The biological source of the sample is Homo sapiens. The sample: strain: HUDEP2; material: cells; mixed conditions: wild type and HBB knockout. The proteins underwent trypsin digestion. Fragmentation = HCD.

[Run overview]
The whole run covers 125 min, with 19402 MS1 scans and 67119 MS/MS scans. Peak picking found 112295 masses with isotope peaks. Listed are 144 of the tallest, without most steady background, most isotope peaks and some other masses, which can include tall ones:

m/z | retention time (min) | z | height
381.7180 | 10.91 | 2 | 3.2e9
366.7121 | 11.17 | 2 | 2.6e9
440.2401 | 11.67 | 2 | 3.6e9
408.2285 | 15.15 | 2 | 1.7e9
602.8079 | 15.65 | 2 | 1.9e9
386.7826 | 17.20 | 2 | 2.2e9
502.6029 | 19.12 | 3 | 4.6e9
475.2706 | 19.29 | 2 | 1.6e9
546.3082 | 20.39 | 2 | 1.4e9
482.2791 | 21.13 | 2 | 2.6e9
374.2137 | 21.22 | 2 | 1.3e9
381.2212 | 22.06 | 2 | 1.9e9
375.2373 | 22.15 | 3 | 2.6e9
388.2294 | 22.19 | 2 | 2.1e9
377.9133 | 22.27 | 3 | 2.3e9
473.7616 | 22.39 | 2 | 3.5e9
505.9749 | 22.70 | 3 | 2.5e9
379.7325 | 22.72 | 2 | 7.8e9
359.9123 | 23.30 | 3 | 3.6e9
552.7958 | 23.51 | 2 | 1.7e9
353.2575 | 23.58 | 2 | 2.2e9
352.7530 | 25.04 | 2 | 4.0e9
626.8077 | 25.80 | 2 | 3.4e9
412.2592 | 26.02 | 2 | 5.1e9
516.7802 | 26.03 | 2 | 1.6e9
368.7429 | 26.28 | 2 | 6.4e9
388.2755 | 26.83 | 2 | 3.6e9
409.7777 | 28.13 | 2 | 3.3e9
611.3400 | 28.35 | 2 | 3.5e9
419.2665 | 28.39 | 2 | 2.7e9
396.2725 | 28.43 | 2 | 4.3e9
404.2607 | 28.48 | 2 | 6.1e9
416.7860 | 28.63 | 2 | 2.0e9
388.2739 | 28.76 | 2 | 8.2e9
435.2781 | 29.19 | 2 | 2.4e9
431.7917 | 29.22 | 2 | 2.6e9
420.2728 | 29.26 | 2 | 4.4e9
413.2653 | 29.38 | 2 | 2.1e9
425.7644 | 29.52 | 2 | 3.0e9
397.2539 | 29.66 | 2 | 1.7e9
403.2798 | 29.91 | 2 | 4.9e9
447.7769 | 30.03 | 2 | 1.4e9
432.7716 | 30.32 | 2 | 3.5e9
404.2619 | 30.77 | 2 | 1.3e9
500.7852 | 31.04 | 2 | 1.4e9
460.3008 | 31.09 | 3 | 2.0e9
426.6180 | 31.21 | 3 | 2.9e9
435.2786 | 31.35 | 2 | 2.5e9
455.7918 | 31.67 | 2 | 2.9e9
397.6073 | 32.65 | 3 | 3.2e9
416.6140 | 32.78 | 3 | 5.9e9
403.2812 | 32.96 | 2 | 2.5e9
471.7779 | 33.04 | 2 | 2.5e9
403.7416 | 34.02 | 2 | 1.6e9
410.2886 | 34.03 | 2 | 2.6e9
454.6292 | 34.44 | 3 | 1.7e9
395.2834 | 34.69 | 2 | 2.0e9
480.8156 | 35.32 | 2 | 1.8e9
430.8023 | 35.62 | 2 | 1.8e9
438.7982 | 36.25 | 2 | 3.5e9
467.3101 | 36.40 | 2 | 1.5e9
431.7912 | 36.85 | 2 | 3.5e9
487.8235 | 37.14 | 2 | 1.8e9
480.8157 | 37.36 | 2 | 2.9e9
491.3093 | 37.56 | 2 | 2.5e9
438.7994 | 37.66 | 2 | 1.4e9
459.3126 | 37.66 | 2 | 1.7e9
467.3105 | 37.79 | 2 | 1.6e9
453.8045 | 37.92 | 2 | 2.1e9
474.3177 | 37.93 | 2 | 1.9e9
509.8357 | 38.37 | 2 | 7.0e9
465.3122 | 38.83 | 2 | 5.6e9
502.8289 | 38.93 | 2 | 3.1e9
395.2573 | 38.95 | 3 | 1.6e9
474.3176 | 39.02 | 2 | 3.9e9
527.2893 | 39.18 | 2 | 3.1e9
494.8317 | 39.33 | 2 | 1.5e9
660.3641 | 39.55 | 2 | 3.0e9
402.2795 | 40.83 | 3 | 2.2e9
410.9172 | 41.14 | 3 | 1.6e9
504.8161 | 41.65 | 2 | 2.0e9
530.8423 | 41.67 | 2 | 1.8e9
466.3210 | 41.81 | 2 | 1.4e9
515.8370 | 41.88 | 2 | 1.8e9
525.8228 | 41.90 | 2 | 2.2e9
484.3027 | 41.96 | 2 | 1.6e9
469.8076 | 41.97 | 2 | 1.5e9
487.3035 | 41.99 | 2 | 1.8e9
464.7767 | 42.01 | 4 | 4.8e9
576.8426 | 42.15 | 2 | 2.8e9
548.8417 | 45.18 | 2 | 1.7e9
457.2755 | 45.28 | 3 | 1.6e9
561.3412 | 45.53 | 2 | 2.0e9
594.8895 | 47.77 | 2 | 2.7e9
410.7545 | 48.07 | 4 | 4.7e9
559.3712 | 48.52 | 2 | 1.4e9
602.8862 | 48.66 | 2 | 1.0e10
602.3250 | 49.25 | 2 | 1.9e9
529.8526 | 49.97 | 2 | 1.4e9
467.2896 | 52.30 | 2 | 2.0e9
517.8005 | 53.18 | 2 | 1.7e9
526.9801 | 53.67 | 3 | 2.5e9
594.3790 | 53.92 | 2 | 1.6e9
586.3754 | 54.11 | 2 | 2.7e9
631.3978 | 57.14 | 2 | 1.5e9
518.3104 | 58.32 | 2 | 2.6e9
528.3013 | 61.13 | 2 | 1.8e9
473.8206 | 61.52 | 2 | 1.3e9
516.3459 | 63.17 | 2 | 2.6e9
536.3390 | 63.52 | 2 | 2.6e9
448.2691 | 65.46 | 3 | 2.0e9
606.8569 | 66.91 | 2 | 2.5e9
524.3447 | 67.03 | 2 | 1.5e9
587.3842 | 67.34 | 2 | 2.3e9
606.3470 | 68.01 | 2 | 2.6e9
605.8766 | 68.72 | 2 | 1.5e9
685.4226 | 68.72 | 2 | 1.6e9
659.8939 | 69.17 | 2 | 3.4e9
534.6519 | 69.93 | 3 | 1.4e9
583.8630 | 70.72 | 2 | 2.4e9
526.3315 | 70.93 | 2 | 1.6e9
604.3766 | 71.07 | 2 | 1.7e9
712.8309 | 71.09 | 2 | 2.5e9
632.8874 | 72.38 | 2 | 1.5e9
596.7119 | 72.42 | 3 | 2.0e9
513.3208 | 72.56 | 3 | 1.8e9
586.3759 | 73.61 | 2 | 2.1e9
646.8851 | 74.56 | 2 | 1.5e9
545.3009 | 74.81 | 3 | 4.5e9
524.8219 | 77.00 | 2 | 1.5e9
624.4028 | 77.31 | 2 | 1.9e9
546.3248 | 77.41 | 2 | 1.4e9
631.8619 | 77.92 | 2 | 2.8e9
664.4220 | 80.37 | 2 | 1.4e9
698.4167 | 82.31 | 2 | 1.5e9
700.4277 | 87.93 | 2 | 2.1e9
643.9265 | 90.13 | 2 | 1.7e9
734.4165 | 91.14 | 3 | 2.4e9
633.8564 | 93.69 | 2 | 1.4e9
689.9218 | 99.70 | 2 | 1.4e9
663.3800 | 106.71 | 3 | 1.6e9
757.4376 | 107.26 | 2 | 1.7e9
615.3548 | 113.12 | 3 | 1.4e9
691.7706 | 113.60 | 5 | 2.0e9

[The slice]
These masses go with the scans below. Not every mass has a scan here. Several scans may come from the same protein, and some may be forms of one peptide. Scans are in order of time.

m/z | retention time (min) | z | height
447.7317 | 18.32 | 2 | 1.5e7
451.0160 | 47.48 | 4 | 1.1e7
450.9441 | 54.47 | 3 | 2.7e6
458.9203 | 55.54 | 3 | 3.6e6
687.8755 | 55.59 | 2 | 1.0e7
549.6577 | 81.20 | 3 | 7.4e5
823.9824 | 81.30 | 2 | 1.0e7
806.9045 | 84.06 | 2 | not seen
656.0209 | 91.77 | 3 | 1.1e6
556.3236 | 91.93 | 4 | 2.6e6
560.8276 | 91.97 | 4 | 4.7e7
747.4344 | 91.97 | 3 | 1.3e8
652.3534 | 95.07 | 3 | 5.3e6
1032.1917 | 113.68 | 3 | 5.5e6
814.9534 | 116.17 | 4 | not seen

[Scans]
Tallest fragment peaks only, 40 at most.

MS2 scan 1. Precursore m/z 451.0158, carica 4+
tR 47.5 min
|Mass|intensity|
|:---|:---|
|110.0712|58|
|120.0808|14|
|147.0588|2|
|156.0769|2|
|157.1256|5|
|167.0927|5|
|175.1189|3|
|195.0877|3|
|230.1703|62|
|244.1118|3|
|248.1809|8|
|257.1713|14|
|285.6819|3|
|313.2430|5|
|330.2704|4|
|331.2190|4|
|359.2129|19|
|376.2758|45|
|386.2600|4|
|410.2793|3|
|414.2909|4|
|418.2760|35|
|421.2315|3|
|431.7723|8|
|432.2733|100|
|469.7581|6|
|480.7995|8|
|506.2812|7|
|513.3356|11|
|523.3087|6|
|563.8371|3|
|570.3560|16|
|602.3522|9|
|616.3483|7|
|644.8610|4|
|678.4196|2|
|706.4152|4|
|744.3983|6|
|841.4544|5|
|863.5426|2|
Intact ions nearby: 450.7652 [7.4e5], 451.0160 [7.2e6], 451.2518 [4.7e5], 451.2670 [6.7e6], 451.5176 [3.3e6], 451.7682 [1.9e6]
Top candidate: [+229.1629]-EFK[+229.1629]PPC[+71.0371]GHK[+229.1629]
Confidence in the match: very likely, 90%
From: NF-X1-type zinc finger protein NFXL1 (NFXL1, Q6ZNB6)
Annotated peaks:
| m/z | ion |
|---|---|
| 110.0712 | imm H |
| 120.0808 | imm F |
| 167.0927 | int(GH-CO) |
| 195.0877 | int(GH) |
| 230.1703 | intact tag |
| 257.1713 | y2^2+ |
| 285.6819 | y3^2+ |
| 331.2190 | a1 |
| 359.2129 | b1 |
| 376.2758 | y1 |
| 421.2315 | y5^2+ |
| 432.2733 | b3^2+ |
| 469.7581 | y6^2+ |
| 480.7995 | b4^2+ |
| 506.2812 | b2 |
| 513.3356 | y2 |
| 570.3560 | y3 |
| 616.3483 | b6^2+ |
| 644.8610 | b7^2+ |
| 744.3983 | y4 |
| 841.4544 | y5 |
| 863.5426 | b3 |

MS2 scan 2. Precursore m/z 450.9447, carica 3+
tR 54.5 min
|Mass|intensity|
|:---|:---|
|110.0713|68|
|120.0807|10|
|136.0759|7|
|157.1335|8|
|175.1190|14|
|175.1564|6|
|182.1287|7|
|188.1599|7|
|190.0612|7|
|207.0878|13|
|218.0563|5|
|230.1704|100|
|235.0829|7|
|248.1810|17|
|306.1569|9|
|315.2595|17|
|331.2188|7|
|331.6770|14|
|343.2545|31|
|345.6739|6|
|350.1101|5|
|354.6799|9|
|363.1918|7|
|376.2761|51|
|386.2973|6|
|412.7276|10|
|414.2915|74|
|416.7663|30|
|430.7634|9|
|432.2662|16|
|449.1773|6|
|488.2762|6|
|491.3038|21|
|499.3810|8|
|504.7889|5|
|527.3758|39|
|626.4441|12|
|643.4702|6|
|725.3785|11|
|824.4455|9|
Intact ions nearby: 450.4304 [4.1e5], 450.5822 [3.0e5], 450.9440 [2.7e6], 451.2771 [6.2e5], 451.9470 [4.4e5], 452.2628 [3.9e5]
Top candidate: (tmt)-IAIVN(-nh3)HDK(tmt)
Confidence in the match: likely, 75%
Other possibilities: something unlisted (long shot, 25%)
From: ATP-binding cassette sub-family E member 1 (ABCE1, P61221), if the peptide is right
Annotated peaks:
| m/z | ion |
|---|---|
| 110.0713 | imm H |
| 207.0878 | int(N(-nh3)H-CO) |
| 230.1704 | intact tag |
| 235.0829 | int(N(-nh3)H) |
| 315.2595 | a1 |
| 343.2545 | b1 |
| 350.1101 | int(N(-nh3)HD) |
| 354.6799 | y4-NH3^2+ |
| 363.1918 | y4^2+ |
| 376.2761 | y1 |
| 386.2973 | a2 |
| 412.7276 | y5^2+ |
| 414.2915 | b2 |
| 430.7634 | b6^2+ |
| 449.1773 | int(VN(-nh3)HD) |
| 488.2762 | b7^2+ |
| 491.3038 | y2 |
| 499.3810 | a3 |
| 504.7889 | y7^2+ |
| 527.3758 | b3 |
| 626.4441 | b4 |
| 725.3785 | y4 |
| 824.4455 | y5 |

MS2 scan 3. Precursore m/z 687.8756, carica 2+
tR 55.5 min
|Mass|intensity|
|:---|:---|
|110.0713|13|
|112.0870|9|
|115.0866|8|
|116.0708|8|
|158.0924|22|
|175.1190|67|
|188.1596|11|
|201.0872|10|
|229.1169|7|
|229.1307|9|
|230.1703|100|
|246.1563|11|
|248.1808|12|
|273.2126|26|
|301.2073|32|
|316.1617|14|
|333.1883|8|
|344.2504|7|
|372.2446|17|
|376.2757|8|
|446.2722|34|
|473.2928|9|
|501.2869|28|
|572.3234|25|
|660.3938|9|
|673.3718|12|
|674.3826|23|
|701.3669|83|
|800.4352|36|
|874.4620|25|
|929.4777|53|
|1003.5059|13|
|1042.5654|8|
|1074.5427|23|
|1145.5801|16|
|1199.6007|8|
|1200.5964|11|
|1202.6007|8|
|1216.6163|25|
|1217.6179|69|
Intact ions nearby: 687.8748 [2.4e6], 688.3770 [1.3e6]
Top candidate: (tmt)-AAEAEVELSAR
Confidence in the match: near certain, 99%
From: Aldehyde dehydrogenase family 16 member A1 (ALDH16A1, Q8IZ83)
Annotated peaks:
| m/z | ion |
|---|---|
| 112.0870 | imm R-NH3 |
| 158.0924 | y1-NH3 |
| 175.1190 | y1 |
| 201.0872 | int(AE) |
| 229.1169 | int(EV) |
| 229.1307 | y2-NH3 |
| 230.1703 | intact tag |
| 246.1563 | y2 |
| 273.2126 | a1 |
| 301.2073 | b1 |
| 316.1617 | y3-NH3 |
| 333.1883 | y3 |
| 344.2504 | a2 |
| 372.2446 | b2 |
| 446.2722 | y4 |
| 473.2928 | a3 |
| 501.2869 | b3 |
| 572.3234 | b4 |
| 673.3718 | a5 |
| 674.3826 | y6 |
| 701.3669 | b5 |
| 800.4352 | b6 |
| 874.4620 | y8 |
| 929.4777 | b7 |
| 1003.5059 | y9 |
| 1042.5654 | b8 |
| 1074.5427 | y10 |

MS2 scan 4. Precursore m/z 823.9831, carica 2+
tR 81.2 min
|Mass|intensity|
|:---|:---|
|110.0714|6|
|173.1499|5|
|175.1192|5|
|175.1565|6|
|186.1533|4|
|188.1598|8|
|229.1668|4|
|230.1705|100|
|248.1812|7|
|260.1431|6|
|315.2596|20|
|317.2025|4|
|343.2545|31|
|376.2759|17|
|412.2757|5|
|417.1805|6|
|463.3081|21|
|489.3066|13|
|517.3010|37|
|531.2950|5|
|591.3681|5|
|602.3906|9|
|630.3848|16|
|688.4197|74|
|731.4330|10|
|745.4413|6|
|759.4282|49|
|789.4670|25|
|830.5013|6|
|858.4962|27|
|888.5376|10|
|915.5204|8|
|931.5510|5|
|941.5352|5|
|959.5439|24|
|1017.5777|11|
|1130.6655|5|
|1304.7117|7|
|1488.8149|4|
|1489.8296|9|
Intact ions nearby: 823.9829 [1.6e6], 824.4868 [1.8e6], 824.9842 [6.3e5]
Top candidate: [+229.1629]-LC[+71.0371]IEVTPQSK[+229.1629]
Confidence in the match: very likely, 90%
From: ATP-binding cassette sub-family E member 1 (ABCE1, P61221)
Annotated peaks:
| m/z | ion |
|---|---|
| 230.1705 | intact tag |
| 315.2596 | a1 |
| 343.2545 | b1 |
| 376.2759 | y1 |
| 417.1805 | int(C[+71.0371]IE) |
| 463.3081 | y2 |
| 489.3066 | a2 |
| 517.3010 | b2 |
| 591.3681 | y3 |
| 602.3906 | a3 |
| 630.3848 | b3 |
| 688.4197 | y4 |
| 731.4330 | a4 |
| 759.4282 | b4 |
| 789.4670 | y5 |
| 830.5013 | a5 |
| 858.4962 | b5 |
| 888.5376 | y6 |
| 931.5510 | a6 |
| 941.5352 | b6-H2O |
| 959.5439 | b6 |
| 1017.5777 | y7 |
| 1130.6655 | y8 |
| 1304.7117 | y9 |

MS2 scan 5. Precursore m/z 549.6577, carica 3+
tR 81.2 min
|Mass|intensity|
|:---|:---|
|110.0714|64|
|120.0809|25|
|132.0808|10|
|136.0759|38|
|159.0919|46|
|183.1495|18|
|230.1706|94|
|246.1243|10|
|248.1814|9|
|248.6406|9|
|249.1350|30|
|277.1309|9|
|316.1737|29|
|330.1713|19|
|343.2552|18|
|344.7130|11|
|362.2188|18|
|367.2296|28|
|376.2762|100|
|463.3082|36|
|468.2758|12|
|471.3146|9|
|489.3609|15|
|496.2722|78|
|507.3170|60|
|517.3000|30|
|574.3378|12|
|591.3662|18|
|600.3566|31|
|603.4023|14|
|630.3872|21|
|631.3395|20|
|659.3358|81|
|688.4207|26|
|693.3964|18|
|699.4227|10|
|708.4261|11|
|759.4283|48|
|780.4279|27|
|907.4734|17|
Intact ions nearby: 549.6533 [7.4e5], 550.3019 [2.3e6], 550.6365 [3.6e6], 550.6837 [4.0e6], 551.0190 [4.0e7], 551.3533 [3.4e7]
The same neutral mass as scan 4, in a different charge state and at about the same time. Shared peaks include scan 4's b1, b2, b3, b4, y1, y2, y3 and y4.
Top candidate: [+229.1629]-LC[+71.0371]IEVTPQSK[+229.1629]
Confidence in the match: very likely, 90%
From: ATP-binding cassette sub-family E member 1 (ABCE1, P61221)
Annotated peaks:
| m/z | ion |
|---|---|
| 230.1706 | intact tag |
| 343.2552 | b1 |
| 344.7130 | y4^2+ |
| 376.2762 | y1 |
| 463.3082 | y2 |
| 517.3000 | b2 |
| 574.3378 | y3-NH3 |
| 591.3662 | y3 |
| 630.3872 | b3 |
| 688.4207 | y4 |
| 759.4283 | b4 |

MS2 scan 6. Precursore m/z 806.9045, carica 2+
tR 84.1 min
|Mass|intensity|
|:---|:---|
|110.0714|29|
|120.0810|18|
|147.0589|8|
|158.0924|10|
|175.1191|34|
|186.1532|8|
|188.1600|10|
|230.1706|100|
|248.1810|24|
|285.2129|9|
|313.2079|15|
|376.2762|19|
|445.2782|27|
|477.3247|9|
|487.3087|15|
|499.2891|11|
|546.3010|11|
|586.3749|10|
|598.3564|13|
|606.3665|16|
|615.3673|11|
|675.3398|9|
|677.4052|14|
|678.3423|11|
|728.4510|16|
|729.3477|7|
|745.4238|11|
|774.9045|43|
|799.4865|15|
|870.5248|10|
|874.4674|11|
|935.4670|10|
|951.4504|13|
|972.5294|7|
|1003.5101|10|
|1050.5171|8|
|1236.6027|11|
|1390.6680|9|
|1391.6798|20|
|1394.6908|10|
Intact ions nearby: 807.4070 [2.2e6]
Top candidate: (tmt)-M(ox)WVFEETVNGR
Confidence in the match: near certain, 99%
From: Glycerol-3-phosphate dehydrogenase 1-like protein (GPD1L, Q8N335)
Annotated peaks:
| m/z | ion |
|---|---|
| 120.0810 | imm F |
| 158.0924 | y1-NH3 |
| 175.1191 | y1 |
| 230.1706 | intact tag |
| 499.2891 | b2-CH4SO |
| 546.3010 | y5 |
| 598.3564 | b3-CH4SO |
| 675.3398 | y6 |
| 745.4238 | b4-CH4SO |
| 774.9045 | precursor-CH4SO^2+ |
| 874.4674 | b5-CH4SO |
| 951.4504 | y8 |
| 1003.5101 | b6-CH4SO |
| 1050.5171 | y9 |
| 1236.6027 | y10 |

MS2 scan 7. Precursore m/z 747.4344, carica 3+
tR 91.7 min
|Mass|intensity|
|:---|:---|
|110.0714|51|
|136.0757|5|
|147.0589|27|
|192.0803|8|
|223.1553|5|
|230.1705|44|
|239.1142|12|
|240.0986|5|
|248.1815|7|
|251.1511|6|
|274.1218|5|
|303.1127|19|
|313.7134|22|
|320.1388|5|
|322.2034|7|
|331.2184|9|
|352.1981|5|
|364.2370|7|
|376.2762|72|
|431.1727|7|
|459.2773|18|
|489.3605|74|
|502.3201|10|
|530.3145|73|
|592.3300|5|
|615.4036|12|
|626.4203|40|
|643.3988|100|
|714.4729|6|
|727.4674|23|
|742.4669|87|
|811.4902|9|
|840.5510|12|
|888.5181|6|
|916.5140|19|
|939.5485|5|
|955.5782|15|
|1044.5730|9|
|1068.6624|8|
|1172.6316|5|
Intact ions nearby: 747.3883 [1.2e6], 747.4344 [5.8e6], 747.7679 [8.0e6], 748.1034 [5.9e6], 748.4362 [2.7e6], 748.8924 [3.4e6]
Top candidate: [+229.1629]-TQAIVC[+71.0371]QQLDLTHLK[+229.1629]
Confidence in the match: very likely, 90%
From: ATP-binding cassette sub-family E member 1 (ABCE1, P61221)
Annotated peaks:
| m/z | ion |
|---|---|
| 110.0714 | imm H |
| 223.1553 | int(HL-CO) |
| 230.1705 | intact tag |
| 239.1142 | int(TH) |
| 251.1511 | int(HL) |
| 274.1218 | int(VC[+71.0371]) |
| 303.1127 | int(C[+71.0371]Q) |
| 313.7134 | y3^2+ |
| 331.2184 | b1 |
| 352.1981 | int(LTH) |
| 364.2370 | y4^2+ |
| 376.2762 | y1 |
| 431.1727 | int(C[+71.0371]QQ) |
| 459.2773 | b2 |
| 489.3605 | y2 |
| 502.3201 | a3 |
| 530.3145 | b3 |
| 615.4036 | a4 |
| 626.4203 | y3 |
| 643.3988 | b4 |
| 714.4729 | a5 |
| 727.4674 | y4 |
| 742.4669 | b5 |
| 840.5510 | y5 |
| 888.5181 | a6 |
| 916.5140 | b6 |
| 955.5782 | y6 |
| 1044.5730 | b7 |
| 1068.6624 | y7 |
| 1172.6316 | b8 |

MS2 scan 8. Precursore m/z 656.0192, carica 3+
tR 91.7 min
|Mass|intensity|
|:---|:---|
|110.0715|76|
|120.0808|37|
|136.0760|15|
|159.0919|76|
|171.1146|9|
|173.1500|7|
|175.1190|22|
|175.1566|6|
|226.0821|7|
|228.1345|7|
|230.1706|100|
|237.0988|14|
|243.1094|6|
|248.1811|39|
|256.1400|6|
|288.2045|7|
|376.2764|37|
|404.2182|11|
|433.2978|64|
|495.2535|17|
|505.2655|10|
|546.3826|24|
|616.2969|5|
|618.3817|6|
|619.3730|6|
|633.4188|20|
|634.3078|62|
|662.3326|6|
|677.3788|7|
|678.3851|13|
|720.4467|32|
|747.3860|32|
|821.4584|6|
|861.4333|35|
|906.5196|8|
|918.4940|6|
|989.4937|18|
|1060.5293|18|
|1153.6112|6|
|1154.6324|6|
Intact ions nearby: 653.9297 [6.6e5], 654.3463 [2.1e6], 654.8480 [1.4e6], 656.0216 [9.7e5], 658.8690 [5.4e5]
Top candidate: [+229.1629]-C[+71.0371]TELNQAWSSLGK[+229.1629]
Confidence in the match: very likely, 90%
From: Spectrin alpha chain, non-erythrocytic 1 (SPTAN1, Q13813)
Annotated peaks:
| m/z | ion |
|---|---|
| 159.0919 | imm W |
| 171.1146 | int(LG) |
| 228.1345 | int(LN) |
| 230.1706 | intact tag |
| 243.1094 | int(NQ) |
| 376.2764 | y1 |
| 404.2182 | b1 |
| 433.2978 | y2 |
| 505.2655 | b2 |
| 546.3826 | y3 |
| 616.2969 | b3-H2O |
| 633.4188 | y4 |
| 634.3078 | b3 |
| 720.4467 | y5 |
| 747.3860 | b4 |
| 861.4333 | b5 |
| 906.5196 | y6 |
| 989.4937 | b6 |
| 1060.5293 | b7 |

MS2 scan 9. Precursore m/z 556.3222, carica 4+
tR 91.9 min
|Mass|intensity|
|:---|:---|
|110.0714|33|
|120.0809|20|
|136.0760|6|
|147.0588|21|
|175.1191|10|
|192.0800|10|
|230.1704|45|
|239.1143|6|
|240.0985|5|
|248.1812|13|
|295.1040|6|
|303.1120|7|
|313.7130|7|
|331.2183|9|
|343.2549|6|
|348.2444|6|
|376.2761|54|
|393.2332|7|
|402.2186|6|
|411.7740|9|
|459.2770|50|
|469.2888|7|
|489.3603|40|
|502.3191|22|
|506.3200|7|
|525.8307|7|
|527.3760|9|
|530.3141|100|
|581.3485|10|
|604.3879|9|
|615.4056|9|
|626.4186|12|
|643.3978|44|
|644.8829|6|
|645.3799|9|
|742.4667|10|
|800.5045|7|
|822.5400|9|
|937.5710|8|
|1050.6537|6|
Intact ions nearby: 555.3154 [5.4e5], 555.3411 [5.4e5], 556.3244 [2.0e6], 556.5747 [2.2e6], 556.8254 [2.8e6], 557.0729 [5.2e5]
Top candidate: [+229.1629]-TQAIVC[+71.0371]QQLDLT[-18.0106]HLK[+229.1629]
Confidence in the match: toss-up, 40%
Other possibilities: something unlisted (toss-up, 60%)
From: ATP-binding cassette sub-family E member 1 (ABCE1, P61221), if the peptide is right
Annotated peaks:
| m/z | ion |
|---|---|
| 110.0714 | imm H |
| 230.1704 | intact tag |
| 303.1120 | int(C[+71.0371]Q) |
| 313.7130 | y3^2+ |
| 331.2183 | b1 |
| 376.2761 | y1 |
| 411.7740 | y5^2+ |
| 459.2770 | b2 |
| 469.2888 | y6^2+ |
| 489.3603 | y2 |
| 502.3191 | a3 |
| 525.8307 | y7^2+ |
| 530.3141 | b3 |
| 581.3485 | y8-NH3^2+ |
| 615.4056 | a4 |
| 626.4186 | y3 |
| 643.3978 | b4 |
| 644.8829 | y9-H2O^2+ |
| 645.3799 | y9-NH3^2+ |
| 742.4667 | b5 |
| 822.5400 | y5 |
| 937.5710 | y6 |
| 1050.6537 | y7 |

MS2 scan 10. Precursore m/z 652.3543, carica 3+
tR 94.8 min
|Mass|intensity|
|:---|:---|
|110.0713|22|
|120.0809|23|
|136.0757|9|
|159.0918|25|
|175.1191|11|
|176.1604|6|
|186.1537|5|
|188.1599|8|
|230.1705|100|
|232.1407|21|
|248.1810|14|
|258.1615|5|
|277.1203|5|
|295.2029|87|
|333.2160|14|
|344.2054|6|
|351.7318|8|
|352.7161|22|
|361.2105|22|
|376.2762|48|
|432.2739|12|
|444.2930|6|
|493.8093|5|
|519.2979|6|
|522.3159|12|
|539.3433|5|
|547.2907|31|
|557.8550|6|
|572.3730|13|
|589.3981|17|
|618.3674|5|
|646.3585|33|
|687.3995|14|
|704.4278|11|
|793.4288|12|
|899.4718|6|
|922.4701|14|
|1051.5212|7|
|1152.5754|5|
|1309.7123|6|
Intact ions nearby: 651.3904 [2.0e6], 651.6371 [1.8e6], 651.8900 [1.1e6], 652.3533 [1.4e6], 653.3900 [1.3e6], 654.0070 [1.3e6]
Top candidate: (tmt)-MWVFEETVN(deam)GRK(tmt)
Confidence in the match: near certain, 99%
From: Glycerol-3-phosphate dehydrogenase 1-like protein (GPD1L, Q8N335)
Annotated peaks:
| m/z | ion |
|---|---|
| 120.0809 | imm F |
| 159.0918 | imm W |
| 230.1705 | intact tag |
| 277.1203 | int(FE) |
| 295.2029 | y3^2+ |
| 333.2160 | a1 |
| 344.2054 | y4-NH3^2+ |
| 352.7161 | y4^2+ |
| 361.2105 | b1 |
| 376.2762 | y1 |
| 519.2979 | a2 |
| 547.2907 | b2 |
| 572.3730 | y3-NH3 |
| 589.3981 | y3 |
| 618.3674 | a3 |
| 646.3585 | b3 |
| 687.3995 | y4-NH3 |
| 704.4278 | y4 |
| 793.4288 | b4 |
| 922.4701 | b5 |
| 1051.5212 | b6 |

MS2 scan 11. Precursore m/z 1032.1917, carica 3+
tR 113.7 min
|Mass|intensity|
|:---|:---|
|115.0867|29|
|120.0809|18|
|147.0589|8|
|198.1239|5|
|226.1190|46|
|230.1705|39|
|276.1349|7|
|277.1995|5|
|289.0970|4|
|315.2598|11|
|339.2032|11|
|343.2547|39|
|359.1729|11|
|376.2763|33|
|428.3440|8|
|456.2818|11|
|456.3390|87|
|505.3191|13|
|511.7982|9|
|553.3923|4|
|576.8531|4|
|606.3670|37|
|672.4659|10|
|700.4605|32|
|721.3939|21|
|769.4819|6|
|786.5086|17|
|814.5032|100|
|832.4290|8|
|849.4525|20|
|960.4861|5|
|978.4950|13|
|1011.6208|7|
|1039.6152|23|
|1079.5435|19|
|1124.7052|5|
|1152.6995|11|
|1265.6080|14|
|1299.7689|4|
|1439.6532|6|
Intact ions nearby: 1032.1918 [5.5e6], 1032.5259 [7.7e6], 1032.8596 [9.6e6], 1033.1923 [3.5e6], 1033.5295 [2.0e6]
Top candidate: [+229.1629]-LLPFNPQLFQNNC[+71.0371]GETEQDTEK[+229.1629]
Confidence in the match: very likely, 90%
From: Endonuclease domain-containing 1 protein (ENDOD1, O94919)
Annotated peaks:
| m/z | ion |
|---|---|
| 120.0809 | imm F |
| 198.1239 | int(PQ-CO) |
| 226.1190 | int(PQ) |
| 230.1705 | intact tag |
| 276.1349 | int(FQ) |
| 289.0970 | int(NC[+71.0371]) |
| 315.2598 | a1 |
| 339.2032 | int(PQL) |
| 343.2547 | b1 |
| 359.1729 | int(PFN) |
| 376.2763 | y1 |
| 428.3440 | a2 |
| 456.3390 | b2 |
| 505.3191 | y2 |
| 553.3923 | b3 |
| 606.3670 | y3 |
| 672.4659 | a4 |
| 700.4605 | b4 |
| 721.3939 | y4 |
| 786.5086 | a5 |
| 814.5032 | b5 |
| 832.4290 | y5-NH3 |
| 849.4525 | y5 |
| 960.4861 | y6-H2O |
| 978.4950 | y6 |
| 1011.6208 | a7 |
| 1039.6152 | b7 |
| 1079.5435 | y7 |
| 1124.7052 | a8 |
| 1152.6995 | b8 |
| 1265.6080 | y9 |
| 1299.7689 | b9 |
| 1439.6532 | y10 |

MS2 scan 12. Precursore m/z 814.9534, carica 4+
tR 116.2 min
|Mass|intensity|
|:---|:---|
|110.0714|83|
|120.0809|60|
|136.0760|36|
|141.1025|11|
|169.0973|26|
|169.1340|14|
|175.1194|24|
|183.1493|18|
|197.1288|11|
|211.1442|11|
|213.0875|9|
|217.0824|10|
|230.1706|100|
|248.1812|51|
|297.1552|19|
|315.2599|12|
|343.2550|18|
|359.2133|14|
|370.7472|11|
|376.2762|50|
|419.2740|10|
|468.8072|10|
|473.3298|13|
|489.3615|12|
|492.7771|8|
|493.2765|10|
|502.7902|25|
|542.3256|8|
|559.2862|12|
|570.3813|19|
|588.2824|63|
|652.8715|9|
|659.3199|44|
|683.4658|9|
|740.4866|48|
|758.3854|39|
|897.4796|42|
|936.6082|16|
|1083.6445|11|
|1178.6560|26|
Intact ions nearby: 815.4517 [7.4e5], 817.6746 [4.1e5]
Top candidate: (tmt)-IINLGPVM(ox)LISEEQPAQPALPIQPEGTR
Confidence in the match: very likely, 90%
From: Type 2 phosphatidylinositol 4,5-bisphosphate 4-phosphatase (PIP4P2, Q8N4L2)
Annotated peaks:
| m/z | ion |
|---|---|
| 175.1194 | y1 |
| 230.1706 | intact tag |
| 297.1552 | int(QPA) |
| 315.2599 | a1 |
| 343.2550 | b1 |
| 559.2862 | y5 |
| 570.3813 | b3 |
| 683.4658 | b4 |
| 740.4866 | b5 |
| 897.4796 | y8 |
| 936.6082 | b7 |
| 1083.6445 | b8 |
| 1178.6560 | y11 |

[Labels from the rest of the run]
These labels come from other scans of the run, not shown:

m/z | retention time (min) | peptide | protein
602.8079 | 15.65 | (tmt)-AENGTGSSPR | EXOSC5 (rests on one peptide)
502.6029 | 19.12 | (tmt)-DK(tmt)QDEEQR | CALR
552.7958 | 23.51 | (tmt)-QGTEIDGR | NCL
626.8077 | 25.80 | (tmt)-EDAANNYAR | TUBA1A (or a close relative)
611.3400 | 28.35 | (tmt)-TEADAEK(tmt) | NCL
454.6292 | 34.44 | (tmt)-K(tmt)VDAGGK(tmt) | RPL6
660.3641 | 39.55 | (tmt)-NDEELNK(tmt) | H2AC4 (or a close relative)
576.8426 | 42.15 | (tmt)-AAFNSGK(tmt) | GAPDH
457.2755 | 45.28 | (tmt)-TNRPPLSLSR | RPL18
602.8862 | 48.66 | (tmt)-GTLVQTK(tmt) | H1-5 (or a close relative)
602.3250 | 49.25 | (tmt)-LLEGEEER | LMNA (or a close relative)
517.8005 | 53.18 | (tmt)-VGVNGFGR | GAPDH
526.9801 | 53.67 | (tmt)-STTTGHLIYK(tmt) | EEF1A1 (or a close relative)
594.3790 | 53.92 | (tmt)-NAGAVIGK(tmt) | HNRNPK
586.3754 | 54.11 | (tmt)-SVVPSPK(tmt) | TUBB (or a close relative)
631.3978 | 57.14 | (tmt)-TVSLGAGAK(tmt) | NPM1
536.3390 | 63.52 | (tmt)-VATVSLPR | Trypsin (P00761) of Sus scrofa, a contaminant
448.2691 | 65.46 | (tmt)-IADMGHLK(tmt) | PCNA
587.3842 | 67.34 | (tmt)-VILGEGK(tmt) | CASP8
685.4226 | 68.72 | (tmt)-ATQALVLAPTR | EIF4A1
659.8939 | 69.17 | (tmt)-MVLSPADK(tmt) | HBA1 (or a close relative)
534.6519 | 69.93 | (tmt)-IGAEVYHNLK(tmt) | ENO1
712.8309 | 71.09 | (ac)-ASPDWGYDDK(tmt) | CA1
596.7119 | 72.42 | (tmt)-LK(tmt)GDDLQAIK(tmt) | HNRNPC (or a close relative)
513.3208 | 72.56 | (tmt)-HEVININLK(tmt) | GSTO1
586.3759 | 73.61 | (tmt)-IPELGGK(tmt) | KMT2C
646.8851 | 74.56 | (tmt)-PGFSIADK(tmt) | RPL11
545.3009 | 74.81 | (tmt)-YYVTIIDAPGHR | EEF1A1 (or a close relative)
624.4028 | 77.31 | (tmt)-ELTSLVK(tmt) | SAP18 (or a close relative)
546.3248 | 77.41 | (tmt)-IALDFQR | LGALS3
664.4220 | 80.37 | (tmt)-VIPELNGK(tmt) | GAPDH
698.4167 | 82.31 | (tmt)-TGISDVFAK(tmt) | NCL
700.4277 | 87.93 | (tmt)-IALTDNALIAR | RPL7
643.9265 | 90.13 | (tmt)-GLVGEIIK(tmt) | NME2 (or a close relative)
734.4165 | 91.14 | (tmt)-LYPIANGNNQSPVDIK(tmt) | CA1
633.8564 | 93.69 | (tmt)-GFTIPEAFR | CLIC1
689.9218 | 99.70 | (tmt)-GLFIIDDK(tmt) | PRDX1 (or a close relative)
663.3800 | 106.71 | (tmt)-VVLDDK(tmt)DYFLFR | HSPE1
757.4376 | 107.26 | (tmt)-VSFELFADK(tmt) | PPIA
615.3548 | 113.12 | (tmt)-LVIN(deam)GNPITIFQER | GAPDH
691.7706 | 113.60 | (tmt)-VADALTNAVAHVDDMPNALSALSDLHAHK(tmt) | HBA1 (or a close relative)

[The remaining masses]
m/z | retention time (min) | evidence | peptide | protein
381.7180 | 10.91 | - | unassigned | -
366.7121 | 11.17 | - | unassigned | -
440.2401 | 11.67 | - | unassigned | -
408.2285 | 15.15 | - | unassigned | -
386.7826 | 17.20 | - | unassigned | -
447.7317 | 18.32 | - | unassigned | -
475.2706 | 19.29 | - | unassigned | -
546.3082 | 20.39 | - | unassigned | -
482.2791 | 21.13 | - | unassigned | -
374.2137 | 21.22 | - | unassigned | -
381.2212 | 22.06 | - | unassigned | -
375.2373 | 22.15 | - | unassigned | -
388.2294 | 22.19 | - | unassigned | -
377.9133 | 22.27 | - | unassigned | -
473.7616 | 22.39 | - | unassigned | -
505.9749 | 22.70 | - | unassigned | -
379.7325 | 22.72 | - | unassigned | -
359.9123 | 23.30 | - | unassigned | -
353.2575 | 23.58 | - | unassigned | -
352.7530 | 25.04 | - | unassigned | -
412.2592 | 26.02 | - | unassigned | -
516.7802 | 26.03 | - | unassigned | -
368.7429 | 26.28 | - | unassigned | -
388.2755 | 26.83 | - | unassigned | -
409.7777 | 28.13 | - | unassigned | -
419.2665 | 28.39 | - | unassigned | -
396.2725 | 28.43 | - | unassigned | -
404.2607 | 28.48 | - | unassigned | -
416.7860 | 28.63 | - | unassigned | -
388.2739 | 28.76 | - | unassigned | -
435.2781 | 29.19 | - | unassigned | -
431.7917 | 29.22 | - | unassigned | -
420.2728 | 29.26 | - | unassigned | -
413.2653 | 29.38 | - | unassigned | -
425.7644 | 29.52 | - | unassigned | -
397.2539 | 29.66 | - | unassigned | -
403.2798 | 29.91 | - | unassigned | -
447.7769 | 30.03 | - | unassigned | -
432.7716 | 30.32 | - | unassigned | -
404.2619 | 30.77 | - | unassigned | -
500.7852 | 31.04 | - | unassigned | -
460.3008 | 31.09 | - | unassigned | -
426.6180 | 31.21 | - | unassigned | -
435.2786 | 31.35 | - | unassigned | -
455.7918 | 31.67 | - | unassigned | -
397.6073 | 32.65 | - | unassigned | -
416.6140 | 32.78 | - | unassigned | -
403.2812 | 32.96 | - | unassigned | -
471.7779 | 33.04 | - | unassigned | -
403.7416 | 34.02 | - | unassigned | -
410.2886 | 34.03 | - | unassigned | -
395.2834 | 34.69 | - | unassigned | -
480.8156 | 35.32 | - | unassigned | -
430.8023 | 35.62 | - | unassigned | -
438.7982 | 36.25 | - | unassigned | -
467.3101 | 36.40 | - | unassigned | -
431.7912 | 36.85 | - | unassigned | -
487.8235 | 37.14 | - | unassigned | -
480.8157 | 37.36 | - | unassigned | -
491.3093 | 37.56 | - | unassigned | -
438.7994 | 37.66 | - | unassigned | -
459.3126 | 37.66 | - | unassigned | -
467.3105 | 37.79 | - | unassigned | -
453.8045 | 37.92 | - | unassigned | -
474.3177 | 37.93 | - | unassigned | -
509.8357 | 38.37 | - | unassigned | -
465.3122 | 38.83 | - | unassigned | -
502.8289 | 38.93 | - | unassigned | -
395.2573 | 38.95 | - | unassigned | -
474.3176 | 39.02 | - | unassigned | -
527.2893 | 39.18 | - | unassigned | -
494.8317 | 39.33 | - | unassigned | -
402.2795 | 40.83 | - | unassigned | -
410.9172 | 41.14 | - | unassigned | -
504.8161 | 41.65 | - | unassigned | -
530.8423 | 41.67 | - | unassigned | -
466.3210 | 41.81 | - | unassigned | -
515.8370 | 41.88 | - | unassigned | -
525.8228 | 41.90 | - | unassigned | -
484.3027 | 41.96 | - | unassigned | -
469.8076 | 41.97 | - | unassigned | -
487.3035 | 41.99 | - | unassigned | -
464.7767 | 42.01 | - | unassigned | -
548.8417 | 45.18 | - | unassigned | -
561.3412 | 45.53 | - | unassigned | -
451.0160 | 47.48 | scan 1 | [+229.1629]-EFK[+229.1629]PPC[+71.0371]GHK[+229.1629] | NFXL1
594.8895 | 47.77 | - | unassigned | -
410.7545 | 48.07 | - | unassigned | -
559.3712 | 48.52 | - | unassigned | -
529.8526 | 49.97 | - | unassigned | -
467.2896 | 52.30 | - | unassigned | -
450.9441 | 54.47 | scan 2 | (tmt)-IAIVN(-nh3)HDK(tmt) (uncertain) | ABCE1, if the peptide is right
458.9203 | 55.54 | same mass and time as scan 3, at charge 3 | (tmt)-AAEAEVELSAR | ALDH16A1
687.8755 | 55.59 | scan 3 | (tmt)-AAEAEVELSAR | ALDH16A1
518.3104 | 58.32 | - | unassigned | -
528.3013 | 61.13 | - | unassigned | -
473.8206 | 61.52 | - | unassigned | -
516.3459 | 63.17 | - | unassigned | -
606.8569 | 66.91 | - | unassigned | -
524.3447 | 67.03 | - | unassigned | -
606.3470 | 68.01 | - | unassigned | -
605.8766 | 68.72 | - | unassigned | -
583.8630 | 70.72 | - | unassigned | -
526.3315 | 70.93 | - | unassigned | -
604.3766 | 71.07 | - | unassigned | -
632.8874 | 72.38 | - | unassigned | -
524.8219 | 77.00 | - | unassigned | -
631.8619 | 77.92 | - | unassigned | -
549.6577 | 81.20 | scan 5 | [+229.1629]-LC[+71.0371]IEVTPQSK[+229.1629] | ABCE1
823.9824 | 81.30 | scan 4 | [+229.1629]-LC[+71.0371]IEVTPQSK[+229.1629] | ABCE1
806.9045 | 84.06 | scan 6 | (tmt)-M(ox)WVFEETVNGR | GPD1L
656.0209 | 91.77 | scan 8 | [+229.1629]-C[+71.0371]TELNQAWSSLGK[+229.1629] | SPTAN1
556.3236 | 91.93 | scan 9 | [+229.1629]-TQAIVC[+71.0371]QQLDLT[-18.0106]HLK[+229.1629] (only a guess) | ABCE1, if the peptide is right
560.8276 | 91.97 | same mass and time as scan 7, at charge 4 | [+229.1629]-TQAIVC[+71.0371]QQLDLTHLK[+229.1629] | ABCE1
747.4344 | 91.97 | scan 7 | [+229.1629]-TQAIVC[+71.0371]QQLDLTHLK[+229.1629] | ABCE1
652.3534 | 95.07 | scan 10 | (tmt)-MWVFEETVN(deam)GRK(tmt) | GPD1L
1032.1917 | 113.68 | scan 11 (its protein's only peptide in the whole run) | [+229.1629]-LLPFNPQLFQNNC[+71.0371]GETEQDTEK[+229.1629] | ENDOD1 (rests on one peptide)
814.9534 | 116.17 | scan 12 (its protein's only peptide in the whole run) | (tmt)-IINLGPVM(ox)LISEEQPAQPALPIQPEGTR | PIP4P2 (rests on one peptide)

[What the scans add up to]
- Scans 4, 5 and 7: 2 peptides of ATP-binding cassette sub-family E member 1 (ABCE1, P61221). These scans cover residues 37-46 and 196-210 of its 599 residues. Scans 2 and 9 may belong here too.
- Scans 6 and 10: 2 peptides of Glycerol-3-phosphate dehydrogenase 1-like protein (GPD1L, Q8N335). These scans cover residues 40-51 of its 351 residues.